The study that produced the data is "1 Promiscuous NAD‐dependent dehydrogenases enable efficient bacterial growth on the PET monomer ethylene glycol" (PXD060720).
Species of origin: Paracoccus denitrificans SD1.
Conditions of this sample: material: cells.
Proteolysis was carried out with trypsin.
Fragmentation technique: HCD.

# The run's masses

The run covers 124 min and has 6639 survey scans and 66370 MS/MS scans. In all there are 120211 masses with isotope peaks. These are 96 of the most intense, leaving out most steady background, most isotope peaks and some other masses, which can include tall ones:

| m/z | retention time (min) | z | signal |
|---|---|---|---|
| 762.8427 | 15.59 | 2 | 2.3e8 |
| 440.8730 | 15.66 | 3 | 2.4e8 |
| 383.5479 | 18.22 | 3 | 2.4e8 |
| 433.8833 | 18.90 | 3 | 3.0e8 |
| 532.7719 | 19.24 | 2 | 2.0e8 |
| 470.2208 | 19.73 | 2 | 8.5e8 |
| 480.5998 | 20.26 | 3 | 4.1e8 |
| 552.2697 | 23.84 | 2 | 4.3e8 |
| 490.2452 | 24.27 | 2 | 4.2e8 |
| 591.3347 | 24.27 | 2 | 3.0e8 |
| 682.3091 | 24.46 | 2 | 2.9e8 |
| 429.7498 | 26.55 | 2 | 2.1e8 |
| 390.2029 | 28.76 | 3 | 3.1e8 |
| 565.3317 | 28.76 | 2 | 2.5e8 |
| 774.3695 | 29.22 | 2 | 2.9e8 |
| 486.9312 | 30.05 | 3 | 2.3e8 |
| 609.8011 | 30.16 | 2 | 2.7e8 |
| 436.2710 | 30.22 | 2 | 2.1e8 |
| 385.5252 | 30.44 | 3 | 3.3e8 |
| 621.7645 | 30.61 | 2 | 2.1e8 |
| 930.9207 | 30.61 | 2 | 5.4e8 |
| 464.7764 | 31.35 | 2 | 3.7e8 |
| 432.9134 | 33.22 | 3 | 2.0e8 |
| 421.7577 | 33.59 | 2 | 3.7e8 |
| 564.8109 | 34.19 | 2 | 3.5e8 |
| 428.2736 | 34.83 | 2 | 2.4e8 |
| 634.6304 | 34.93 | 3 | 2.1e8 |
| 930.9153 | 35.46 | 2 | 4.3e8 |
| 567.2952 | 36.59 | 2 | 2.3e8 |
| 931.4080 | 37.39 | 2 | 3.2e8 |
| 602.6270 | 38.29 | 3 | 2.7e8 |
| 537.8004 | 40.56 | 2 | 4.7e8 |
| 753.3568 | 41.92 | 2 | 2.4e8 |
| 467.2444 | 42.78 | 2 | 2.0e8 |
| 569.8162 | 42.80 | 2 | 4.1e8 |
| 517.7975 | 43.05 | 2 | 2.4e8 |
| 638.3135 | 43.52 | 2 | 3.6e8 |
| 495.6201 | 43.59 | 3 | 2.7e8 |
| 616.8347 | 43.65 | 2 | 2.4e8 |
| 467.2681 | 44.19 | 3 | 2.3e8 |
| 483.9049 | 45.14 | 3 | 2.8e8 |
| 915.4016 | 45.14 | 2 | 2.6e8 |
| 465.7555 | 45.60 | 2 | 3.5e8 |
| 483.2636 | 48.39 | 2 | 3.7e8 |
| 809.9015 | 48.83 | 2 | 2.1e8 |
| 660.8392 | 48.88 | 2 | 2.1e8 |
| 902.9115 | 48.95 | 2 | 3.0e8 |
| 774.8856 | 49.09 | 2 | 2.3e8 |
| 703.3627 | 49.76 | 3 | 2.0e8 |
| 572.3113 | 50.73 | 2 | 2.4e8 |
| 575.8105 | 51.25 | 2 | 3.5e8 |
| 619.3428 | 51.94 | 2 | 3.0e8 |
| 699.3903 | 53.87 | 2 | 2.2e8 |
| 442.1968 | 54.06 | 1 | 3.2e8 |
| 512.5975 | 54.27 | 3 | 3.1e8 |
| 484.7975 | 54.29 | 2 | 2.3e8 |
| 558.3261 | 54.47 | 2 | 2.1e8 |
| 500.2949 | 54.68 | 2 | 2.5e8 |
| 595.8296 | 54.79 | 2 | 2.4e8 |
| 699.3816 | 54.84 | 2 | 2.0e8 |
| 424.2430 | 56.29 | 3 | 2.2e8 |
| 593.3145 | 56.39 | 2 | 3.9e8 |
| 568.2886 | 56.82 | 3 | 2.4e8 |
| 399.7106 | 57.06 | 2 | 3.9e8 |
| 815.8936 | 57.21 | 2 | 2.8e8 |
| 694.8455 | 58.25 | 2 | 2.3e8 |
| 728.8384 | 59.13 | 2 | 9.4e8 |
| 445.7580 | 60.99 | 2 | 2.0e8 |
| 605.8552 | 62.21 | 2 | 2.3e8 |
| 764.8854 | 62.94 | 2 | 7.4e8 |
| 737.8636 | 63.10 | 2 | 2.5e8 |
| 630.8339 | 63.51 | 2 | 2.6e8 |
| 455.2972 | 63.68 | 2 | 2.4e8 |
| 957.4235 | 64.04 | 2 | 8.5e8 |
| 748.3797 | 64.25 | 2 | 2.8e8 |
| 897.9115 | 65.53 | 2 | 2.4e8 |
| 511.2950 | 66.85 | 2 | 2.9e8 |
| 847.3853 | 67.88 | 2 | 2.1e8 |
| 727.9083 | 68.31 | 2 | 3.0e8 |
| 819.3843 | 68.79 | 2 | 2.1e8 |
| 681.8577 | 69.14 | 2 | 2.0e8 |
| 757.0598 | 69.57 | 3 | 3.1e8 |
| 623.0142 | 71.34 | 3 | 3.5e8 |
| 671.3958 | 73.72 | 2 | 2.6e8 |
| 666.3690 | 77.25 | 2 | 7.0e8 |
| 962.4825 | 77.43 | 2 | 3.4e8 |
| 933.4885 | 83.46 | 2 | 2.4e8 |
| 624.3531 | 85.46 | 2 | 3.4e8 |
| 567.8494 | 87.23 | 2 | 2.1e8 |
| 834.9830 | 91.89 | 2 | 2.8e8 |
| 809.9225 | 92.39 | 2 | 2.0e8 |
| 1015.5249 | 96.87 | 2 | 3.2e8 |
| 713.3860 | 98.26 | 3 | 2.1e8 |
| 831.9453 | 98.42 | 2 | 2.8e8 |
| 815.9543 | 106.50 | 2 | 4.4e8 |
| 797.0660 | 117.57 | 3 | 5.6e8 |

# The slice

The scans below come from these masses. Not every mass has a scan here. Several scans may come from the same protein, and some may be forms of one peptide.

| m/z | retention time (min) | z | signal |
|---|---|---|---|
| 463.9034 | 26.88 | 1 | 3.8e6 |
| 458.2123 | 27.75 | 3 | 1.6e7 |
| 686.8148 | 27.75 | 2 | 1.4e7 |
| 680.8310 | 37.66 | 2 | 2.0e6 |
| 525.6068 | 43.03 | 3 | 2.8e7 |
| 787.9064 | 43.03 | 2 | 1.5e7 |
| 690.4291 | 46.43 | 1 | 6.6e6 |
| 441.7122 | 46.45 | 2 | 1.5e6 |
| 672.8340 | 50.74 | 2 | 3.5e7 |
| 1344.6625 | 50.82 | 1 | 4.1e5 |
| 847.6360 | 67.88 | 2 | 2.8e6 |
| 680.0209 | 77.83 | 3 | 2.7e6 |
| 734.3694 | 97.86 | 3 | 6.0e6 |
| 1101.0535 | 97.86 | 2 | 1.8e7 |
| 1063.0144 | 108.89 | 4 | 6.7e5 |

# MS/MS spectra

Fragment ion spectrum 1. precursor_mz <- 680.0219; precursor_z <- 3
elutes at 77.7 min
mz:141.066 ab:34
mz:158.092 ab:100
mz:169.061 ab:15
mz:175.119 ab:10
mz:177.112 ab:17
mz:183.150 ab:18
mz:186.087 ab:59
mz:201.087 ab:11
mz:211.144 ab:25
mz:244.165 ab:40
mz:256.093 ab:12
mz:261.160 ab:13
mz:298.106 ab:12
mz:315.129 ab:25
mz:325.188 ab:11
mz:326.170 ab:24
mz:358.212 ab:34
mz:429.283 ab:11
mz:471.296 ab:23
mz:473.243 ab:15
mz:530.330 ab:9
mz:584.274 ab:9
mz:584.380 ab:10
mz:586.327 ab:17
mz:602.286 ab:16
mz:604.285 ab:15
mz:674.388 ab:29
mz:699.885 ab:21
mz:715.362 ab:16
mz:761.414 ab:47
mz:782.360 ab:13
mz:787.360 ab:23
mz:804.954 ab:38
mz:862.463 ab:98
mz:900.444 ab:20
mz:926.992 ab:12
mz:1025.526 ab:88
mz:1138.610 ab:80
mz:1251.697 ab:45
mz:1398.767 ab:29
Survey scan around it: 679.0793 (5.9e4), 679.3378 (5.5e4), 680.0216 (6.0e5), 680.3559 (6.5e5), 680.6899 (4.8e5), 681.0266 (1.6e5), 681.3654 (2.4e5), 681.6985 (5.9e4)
Best hit: NAEDPLFILYTSGSTGKPK, near certain, 99%
From: Acetyl-coenzyme A synthetase (acsA, A1BAR9)
Peaks accounted for: y2 (244.17), y4 (429.28), y5 (530.33), y7 (674.39), y8 (761.41), y9 (862.46), y10 (1025.53), y11 (1138.61), y12 (1251.70), y13 (1398.77), y13++ (699.89), y15++ (804.95), y17++ (926.99), b2 (186.09), b3 (315.13), b7 (787.36), b8 (900.44), b2-NH3 (169.06), b3-NH3 (298.11), a2 (158.09), internal PL-CO (183.15), internal AE (201.09), internal PL (211.14), internal LF (261.16), internal DPL (326.17), internal PLF (358.21), internal PLFI (471.30), internal DPLF (473.24), internal PLFIL (584.38)

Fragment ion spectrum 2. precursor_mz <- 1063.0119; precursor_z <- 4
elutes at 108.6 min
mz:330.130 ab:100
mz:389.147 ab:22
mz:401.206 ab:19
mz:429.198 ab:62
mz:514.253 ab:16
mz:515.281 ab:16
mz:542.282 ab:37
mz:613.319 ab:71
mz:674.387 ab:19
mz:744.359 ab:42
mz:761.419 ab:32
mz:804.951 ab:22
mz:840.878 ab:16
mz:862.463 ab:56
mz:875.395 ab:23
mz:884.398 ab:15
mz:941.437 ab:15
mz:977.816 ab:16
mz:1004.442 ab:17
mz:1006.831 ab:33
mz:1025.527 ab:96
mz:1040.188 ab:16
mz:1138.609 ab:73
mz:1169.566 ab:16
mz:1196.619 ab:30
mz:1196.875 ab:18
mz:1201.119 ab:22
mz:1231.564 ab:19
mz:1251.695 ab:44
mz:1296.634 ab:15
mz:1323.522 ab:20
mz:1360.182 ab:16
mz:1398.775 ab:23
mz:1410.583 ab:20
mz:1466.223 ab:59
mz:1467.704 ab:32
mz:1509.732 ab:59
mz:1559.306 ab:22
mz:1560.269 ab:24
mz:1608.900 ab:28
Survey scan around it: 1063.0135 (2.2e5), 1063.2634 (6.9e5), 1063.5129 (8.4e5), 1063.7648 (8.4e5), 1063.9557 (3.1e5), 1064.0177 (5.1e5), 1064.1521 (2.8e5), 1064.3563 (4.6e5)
Against scan 1, this peptide measures about 2210.97 Da heavier. Recurring here: that scan's y7, y8, y9, y10, y11, y12, y13 and y15++.
Best hit: DVDVLAMMEQVSPDCPPRPMNAEDPLFILYTSGSTGKPK, very likely, 90%
From: Acetyl-coenzyme A synthetase (acsA, A1BAR9)
Peaks accounted for: y7 (674.39), y8 (761.42), y9 (862.46), y10 (1025.53), y11 (1138.61), y12 (1251.70), y13 (1398.78), y15 (1608.90), y15++ (804.95), y25++ (1360.18), y27++ (1466.22), y27+++ (977.82), y28++ (1509.73), y28+++ (1006.83), b3 (330.13), b4 (429.20), b5 (542.28), b6 (613.32), b7 (744.36), b8 (875.40), b9 (1004.44), b11 (1231.56), a4 (401.21), internal MEQ (389.15)

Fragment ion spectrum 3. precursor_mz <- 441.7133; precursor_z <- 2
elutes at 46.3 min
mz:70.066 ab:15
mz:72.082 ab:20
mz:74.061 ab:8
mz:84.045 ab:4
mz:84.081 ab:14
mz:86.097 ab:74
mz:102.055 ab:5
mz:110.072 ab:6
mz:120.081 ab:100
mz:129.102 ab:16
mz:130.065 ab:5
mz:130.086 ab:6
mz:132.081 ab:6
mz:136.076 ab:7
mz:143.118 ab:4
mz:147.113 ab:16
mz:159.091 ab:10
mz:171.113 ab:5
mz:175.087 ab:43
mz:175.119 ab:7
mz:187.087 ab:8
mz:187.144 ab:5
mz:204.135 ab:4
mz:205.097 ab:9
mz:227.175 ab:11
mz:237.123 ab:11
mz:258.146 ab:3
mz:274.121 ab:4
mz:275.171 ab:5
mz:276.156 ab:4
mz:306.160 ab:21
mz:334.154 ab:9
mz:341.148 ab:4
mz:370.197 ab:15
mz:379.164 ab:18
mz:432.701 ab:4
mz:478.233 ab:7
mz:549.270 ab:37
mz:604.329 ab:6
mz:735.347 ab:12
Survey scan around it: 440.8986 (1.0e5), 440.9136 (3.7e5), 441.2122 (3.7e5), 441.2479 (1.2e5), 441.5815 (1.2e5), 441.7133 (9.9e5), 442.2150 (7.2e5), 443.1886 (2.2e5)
Best hit: FWAVCEK, very likely, 90%
From: Acetyl-coenzyme A synthetase (acsA, A1BAR9)
Peaks accounted for: y1 (147.11), y2 (276.16), y3 (379.16), y4 (478.23), y5 (549.27), y6 (735.35), b2 (334.15), y1-H2O (129.10), y1-NH3 (130.09), y2-H2O (258.15), a2 (306.16), internal AV-CO (143.12), internal AV (171.11), internal AVC (274.12), V immonium (72.08), E-H2O immonium (84.05), K-NH3 immonium (84.08), E immonium (102.06), F immonium (120.08), W immonium (159.09)

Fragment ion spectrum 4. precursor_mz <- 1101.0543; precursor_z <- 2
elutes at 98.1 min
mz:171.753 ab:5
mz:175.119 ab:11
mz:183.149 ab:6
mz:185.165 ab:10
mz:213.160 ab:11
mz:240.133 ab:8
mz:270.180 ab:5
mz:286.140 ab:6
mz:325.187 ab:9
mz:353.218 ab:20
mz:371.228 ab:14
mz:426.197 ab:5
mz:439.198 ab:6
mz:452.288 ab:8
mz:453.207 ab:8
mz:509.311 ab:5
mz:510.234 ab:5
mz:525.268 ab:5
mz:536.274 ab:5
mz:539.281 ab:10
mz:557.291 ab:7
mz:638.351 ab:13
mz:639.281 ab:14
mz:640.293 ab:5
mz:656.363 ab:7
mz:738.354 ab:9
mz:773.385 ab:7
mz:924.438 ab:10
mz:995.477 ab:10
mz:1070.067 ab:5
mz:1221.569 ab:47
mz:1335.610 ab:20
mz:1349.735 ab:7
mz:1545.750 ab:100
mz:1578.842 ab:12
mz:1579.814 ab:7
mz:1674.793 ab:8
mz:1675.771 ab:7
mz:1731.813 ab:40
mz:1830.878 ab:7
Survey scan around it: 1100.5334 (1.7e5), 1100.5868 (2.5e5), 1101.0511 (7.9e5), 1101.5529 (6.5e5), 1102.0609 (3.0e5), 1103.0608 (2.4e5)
Best hit: VLGTVGEPINPEAWVWYDR, near certain, 99%
From: Acetyl-coenzyme A synthetase (acsA, A1BAR9)
Peaks accounted for: y1 (175.12), y3 (453.21), y4 (639.28), y5 (738.35), y6 (924.44), y7 (995.48), y9 (1221.57), y10 (1335.61), y12 (1545.75), y12++ (773.39), y13 (1674.79), y14 (1731.81), y15 (1830.88), b2 (213.16), b3 (270.18), b4 (371.23), b7 (656.36), b4-H2O (353.22), b5-H2O (452.29), b6-H2O (509.31), b7-H2O (638.35), a2 (185.17), internal VGE (286.14), internal PIN (325.19)

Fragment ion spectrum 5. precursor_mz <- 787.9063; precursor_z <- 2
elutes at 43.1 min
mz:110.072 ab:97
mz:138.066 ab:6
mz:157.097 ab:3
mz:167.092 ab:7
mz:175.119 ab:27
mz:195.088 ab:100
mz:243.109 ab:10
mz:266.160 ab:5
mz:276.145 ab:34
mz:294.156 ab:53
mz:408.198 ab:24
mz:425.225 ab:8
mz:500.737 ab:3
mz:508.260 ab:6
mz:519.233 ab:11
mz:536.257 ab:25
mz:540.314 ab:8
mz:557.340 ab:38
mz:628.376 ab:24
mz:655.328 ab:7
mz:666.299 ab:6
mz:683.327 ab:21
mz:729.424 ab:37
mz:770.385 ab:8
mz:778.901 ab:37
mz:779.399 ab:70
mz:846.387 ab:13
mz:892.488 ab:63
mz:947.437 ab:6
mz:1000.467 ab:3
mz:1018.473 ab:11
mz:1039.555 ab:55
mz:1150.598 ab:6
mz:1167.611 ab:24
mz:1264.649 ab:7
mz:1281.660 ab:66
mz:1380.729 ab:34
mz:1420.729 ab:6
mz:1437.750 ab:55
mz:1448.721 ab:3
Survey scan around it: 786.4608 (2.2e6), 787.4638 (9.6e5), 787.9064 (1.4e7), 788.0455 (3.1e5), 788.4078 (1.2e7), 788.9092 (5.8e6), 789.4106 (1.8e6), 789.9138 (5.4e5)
Best hit: HGVNQFYTAPTAIR, near certain, 99%
From: Acetyl-coenzyme A synthetase (acsA, A1BAR9)
Peaks accounted for: y1 (175.12), y5 (557.34), y6 (628.38), y7 (729.42), y8 (892.49), y9 (1039.56), y10 (1167.61), y11 (1281.66), y12 (1380.73), y13 (1437.75), b2 (195.09), b3 (294.16), b4 (408.20), b5 (536.26), b6 (683.33), b7 (846.39), b8 (947.44), b9 (1018.47), y5-NH3 (540.31), y10-NH3 (1150.60), y13-NH3 (1420.73), b3-H2O (276.15), b5-NH3 (519.23), b6-NH3 (666.30), b9-H2O (1000.47), b9-H2O++ (500.74), a2 (167.09), a3 (266.16), a5 (508.26), a6 (655.33), parent-H2O++ (778.90), parent-NH3++ (779.40), internal GV (157.10), internal NQ (243.11), H immonium (110.07)

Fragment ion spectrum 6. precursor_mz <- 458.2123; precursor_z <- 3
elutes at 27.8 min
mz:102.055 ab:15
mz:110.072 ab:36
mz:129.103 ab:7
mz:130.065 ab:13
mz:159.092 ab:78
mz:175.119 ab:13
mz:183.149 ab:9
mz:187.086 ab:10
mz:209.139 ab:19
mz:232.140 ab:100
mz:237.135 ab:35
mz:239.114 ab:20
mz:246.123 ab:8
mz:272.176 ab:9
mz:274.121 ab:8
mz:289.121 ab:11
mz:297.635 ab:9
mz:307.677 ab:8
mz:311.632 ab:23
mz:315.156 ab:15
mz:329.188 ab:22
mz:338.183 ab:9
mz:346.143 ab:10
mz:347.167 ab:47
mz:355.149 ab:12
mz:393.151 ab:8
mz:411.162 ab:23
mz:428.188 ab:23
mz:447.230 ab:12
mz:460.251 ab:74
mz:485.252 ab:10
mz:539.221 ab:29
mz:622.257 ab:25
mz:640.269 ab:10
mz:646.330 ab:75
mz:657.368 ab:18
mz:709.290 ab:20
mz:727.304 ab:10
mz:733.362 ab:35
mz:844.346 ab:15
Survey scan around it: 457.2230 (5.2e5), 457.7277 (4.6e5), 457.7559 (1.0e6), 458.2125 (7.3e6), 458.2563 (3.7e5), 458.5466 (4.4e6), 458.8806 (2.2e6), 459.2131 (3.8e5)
Best hit: HTGDQTSWIDGR, near certain, 99%
From: Acetyl-coenzyme A synthetase (acsA, A1BAR9)
Peaks accounted for: y1 (175.12), y2 (232.14), y3 (347.17), y4 (460.25), y5 (646.33), y6 (733.36), b2 (239.11), b4 (411.16), b5 (539.22), b6 (640.27), b7 (727.30), y5-NH3++ (315.16), b4-H2O (393.15), b6-H2O (622.26), b6-H2O++ (311.63), b7-H2O (709.29), b7-H2O++ (355.15), internal SW-CO (246.12), internal SW (274.12), H immonium (110.07), W immonium (159.09)

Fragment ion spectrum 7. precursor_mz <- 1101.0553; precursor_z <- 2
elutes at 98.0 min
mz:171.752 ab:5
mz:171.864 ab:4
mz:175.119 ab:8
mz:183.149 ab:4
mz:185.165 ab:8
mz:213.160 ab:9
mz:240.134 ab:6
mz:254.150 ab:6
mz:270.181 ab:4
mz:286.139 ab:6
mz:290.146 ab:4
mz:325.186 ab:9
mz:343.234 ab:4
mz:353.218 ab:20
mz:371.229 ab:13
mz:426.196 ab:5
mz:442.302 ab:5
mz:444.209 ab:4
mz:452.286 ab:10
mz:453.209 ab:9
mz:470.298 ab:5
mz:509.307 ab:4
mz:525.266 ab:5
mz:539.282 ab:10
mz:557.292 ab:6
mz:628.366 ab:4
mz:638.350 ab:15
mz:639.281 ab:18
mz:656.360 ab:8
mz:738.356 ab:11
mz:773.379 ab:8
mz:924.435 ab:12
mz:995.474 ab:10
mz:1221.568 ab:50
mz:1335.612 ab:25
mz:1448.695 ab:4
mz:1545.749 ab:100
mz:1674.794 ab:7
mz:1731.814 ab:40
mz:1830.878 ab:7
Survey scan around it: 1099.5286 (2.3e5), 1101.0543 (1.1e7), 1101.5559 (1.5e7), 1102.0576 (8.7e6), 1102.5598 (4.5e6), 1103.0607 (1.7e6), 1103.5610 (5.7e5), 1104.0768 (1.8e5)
The same precursor as scan 4 and at about the same time. The peaks in common include that scan's y7, y9, y10, y12, y12++, y13, y14 and y15.
Best hit: VLGTVGEPINPEAWVWYDR, near certain, 99%
From: Acetyl-coenzyme A synthetase (acsA, A1BAR9)
Peaks accounted for: y1 (175.12), y2 (290.15), y3 (453.21), y5 (738.36), y6 (924.44), y7 (995.47), y9 (1221.57), y10 (1335.61), y11 (1448.70), y12 (1545.75), y12++ (773.38), y13 (1674.79), y14 (1731.81), y15 (1830.88), b2 (213.16), b3 (270.18), b4 (371.23), b5 (470.30), b7 (656.36), b4-H2O (353.22), b5-H2O (452.29), b6-H2O (509.31), b7-H2O (638.35), a2 (185.17), a4 (343.23), a5 (442.30), a7 (628.37), internal VGE (286.14), internal PIN (325.19)

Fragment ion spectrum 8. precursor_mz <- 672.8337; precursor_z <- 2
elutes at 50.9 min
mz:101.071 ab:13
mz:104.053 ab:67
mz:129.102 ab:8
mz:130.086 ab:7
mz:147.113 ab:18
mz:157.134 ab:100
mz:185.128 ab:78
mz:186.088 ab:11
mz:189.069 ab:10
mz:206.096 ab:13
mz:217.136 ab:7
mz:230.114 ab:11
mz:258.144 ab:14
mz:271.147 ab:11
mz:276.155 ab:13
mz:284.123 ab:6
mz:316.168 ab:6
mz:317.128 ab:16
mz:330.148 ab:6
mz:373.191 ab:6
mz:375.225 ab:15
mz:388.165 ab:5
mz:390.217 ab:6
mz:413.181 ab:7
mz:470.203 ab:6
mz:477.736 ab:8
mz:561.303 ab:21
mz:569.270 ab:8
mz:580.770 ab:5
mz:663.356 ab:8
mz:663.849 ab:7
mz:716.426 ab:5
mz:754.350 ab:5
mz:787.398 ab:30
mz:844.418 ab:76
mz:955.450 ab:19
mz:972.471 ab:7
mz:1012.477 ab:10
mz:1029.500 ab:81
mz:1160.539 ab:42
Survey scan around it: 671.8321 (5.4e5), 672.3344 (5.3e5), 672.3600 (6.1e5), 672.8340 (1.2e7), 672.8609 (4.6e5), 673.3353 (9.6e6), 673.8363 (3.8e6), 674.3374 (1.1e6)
Best hit: ALMGQGPEWVEK, near certain, 99%
From: Acetyl-coenzyme A synthetase (acsA, A1BAR9)
Peaks accounted for: y1 (147.11), y2 (276.16), y3 (375.23), y4 (561.30), y6 (787.40), y7 (844.42), y8 (972.47), y9 (1029.50), y10 (1160.54), y10++ (580.77), b2 (185.13), b3 (316.17), b4 (373.19), y1-H2O (129.10), y1-NH3 (130.09), y2-H2O (258.14), y8-NH3 (955.45), y8-H2O++ (477.74), y9-NH3 (1012.48), a2 (157.13), internal GQ (186.09), internal MG (189.07), internal GPE (284.12), internal MGQ (317.13), internal PEW (413.18), internal GPEW (470.20), Q immonium (101.07), M immonium (104.05)

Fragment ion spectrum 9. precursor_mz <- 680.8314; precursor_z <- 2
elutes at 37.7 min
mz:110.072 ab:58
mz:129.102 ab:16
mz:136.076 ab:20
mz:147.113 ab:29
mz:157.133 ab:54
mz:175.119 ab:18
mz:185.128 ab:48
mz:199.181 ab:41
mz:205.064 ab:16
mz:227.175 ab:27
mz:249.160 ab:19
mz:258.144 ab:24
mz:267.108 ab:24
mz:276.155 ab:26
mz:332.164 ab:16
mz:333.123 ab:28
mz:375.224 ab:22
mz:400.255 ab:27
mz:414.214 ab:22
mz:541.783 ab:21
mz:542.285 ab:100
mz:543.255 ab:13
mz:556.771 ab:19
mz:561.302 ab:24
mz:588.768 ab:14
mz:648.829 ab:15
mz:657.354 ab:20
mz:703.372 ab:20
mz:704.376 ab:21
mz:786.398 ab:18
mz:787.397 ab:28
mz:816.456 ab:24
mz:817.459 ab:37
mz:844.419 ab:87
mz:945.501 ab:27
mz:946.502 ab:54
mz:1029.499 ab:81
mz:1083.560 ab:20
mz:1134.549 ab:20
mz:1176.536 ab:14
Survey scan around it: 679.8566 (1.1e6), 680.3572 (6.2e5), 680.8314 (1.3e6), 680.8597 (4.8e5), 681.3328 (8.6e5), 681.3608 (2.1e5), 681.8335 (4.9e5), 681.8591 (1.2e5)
Compared with scan 8, the neutral mass is about 16.00 Da heavier. The peaks in common include that scan's b2, y1, y2, y3, y4, y6, y7 and y9. Shifted by that mass, divided by the ion's charge: scan 8's b3 to 332.16, y10 to 1176.54, y10++ to 588.77.
Best hit: ALM(+15.99)GQGPEWVEK, near certain, 99%
From: Acetyl-coenzyme A synthetase (acsA, A1BAR9)
Peaks accounted for: y1 (147.11), y2 (276.16), y3 (375.22), y4 (561.30), y6 (787.40), y7 (844.42), y9 (1029.50), y10 (1176.54), y10++ (588.77), b2 (185.13), b3 (332.16), y1-H2O (129.10), y2-H2O (258.14), y10-CH4SO++ (556.77), a2 (157.13), parent-CH4SO++ (648.83), internal M(+15.99)GQ (333.12)
Likely also present: YLHEIASQIER/2 at m/z 679.86, with y1 (175.12), b3 (414.21), b4 (543.26), y6 (703.37), y7 (816.46), y8 (945.50)

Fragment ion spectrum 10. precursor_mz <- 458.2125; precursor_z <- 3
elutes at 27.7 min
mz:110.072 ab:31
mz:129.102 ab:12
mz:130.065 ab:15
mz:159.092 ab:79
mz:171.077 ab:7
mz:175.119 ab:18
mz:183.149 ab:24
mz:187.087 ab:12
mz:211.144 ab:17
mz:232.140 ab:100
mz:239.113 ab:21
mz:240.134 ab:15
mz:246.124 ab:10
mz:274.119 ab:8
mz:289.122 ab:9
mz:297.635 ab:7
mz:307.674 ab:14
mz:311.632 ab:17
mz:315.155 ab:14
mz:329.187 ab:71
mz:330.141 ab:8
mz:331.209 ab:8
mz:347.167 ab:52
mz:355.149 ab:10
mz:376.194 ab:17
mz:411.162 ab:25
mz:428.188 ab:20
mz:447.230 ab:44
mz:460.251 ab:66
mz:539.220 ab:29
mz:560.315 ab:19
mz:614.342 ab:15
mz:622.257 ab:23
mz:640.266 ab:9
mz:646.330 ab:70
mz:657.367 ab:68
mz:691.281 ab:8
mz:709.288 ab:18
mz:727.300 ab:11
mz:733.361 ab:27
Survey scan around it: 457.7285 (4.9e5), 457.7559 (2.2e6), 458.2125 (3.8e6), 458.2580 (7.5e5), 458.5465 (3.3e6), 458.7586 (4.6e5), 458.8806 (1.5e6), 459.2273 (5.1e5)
Same precursor as scan 6 and at about the same time. Recurring here: that scan's b6, b7, y1, y2, y3, y4, y5 and y6.
Best hit: HTGDQTSWIDGR, near certain, 99%
From: Acetyl-coenzyme A synthetase (acsA, A1BAR9)
Peaks accounted for: y1 (175.12), y2 (232.14), y3 (347.17), y4 (460.25), y5 (646.33), y6 (733.36), b2 (239.11), b4 (411.16), b5 (539.22), b6 (640.27), b7 (727.30), y3-NH3 (330.14), y5-NH3++ (315.16), b6-H2O (622.26), b6-H2O++ (311.63), b7-H2O (709.29), b7-H2O++ (355.15), internal SW-CO (246.12), internal SW (274.12), H immonium (110.07), W immonium (159.09)
Likely also present: GSLPLAGSGR/2 at m/z 457.76, with y4 (376.19), y5 (447.23), y6 (560.32), y7 (657.37)

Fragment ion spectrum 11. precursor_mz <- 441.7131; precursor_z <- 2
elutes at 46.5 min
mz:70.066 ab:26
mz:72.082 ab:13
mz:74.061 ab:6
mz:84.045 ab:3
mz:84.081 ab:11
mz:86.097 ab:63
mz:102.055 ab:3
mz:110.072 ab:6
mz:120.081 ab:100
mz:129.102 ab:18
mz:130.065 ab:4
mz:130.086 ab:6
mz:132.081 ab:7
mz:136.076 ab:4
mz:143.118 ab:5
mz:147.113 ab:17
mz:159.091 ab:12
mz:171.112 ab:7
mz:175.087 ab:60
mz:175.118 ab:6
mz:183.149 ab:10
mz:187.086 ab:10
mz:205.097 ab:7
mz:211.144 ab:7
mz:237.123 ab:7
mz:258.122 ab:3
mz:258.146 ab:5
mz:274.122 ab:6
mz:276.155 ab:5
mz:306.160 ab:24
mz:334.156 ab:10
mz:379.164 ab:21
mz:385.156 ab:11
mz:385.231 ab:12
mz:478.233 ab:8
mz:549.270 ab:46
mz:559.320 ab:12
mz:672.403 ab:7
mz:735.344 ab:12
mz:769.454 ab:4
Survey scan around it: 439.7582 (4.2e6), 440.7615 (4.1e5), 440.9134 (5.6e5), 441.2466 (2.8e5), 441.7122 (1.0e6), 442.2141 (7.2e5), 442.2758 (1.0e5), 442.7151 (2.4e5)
Same precursor as scan 3 and at about the same time. The peaks in common include scan 3's b2, y1, y2, y3, y4, y5 and y6.
Best hit: FWAVCEK, very likely, 90%
From: Acetyl-coenzyme A synthetase (acsA, A1BAR9)
Peaks accounted for: y1 (147.11), y2 (276.16), y3 (379.16), y4 (478.23), y5 (549.27), y6 (735.34), b2 (334.16), y1-H2O (129.10), y1-NH3 (130.09), y2-H2O (258.15), a2 (306.16), internal AV-CO (143.12), internal AV (171.11), internal WA (258.12), internal AVC (274.12), V immonium (72.08), E-H2O immonium (84.05), K-NH3 immonium (84.08), E immonium (102.06), F immonium (120.08), W immonium (159.09)

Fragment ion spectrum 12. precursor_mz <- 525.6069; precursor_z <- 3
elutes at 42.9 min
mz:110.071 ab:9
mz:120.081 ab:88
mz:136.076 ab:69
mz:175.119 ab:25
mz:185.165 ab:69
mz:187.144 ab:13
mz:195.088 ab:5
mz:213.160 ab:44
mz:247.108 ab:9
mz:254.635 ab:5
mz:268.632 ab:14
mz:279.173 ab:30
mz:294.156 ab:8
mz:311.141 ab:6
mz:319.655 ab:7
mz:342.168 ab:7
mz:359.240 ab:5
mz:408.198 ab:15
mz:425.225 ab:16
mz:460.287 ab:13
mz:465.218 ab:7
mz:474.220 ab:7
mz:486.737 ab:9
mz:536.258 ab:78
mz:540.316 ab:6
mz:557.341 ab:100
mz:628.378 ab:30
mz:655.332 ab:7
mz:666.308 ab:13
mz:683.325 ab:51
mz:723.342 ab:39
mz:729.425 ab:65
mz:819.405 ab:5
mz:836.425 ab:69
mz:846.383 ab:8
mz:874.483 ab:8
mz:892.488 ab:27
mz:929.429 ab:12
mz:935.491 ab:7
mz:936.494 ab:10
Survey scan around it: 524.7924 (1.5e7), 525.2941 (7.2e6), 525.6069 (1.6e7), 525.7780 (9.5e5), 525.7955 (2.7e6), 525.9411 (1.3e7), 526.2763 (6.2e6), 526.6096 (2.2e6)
The same neutral mass as scan 5, at another charge and at about the same time. The peaks in common include scan 5's b5, b6, b7, y1, y5, y6, y7 and y8.
Best hit: HGVNQFYTAPTAIR, near certain, 99%
From: Acetyl-coenzyme A synthetase (acsA, A1BAR9)
Peaks accounted for: y1 (175.12), y3 (359.24), y4 (460.29), y5 (557.34), y5++ (279.17), y6 (628.38), y7 (729.43), y8 (892.49), b2 (195.09), b3 (294.16), b4 (408.20), b5 (536.26), b5++ (268.63), b6 (683.33), b6++ (342.17), b7 (846.38), b8++ (474.22), y5-NH3 (540.32), y8-H2O (874.48), b8-H2O (929.43), b8-H2O++ (465.22), a6 (655.33), internal FY (311.14), H immonium (110.07), F immonium (120.08), Y immonium (136.08)

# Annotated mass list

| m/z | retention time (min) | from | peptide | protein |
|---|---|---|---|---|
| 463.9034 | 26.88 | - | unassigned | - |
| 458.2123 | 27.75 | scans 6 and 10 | HTGDQTSWIDGR | acsA |
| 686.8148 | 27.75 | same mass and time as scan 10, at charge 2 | HTGDQTSWIDGR | acsA |
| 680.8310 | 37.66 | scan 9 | ALM(+15.99)GQGPEWVEK | acsA |
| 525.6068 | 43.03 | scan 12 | HGVNQFYTAPTAIR | acsA |
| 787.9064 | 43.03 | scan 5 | HGVNQFYTAPTAIR | acsA |
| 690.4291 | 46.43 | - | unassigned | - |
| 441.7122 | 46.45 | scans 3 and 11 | FWAVCEK | acsA |
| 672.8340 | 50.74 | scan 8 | ALMGQGPEWVEK | acsA |
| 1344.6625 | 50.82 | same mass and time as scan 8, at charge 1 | ALMGQGPEWVEK | acsA |
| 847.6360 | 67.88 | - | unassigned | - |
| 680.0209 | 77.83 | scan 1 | NAEDPLFILYTSGSTGKPK | acsA |
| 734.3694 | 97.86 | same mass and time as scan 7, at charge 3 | VLGTVGEPINPEAWVWYDR | acsA |
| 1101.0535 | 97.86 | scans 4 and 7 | VLGTVGEPINPEAWVWYDR | acsA |
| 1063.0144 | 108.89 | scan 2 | DVDVLAMMEQVSPDCPPRPMNAEDPLFILYTSGSTGKPK | acsA |

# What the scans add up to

- Scans 1, 2, 3, 4, 5, 6, 7, 8, 9, 10, 11 and 12: 7 peptides of Acetyl-coenzyme A synthetase (acsA, A1BAR9). These scans cover residues 222-272, 342-374 and 382-400 of its 651 residues.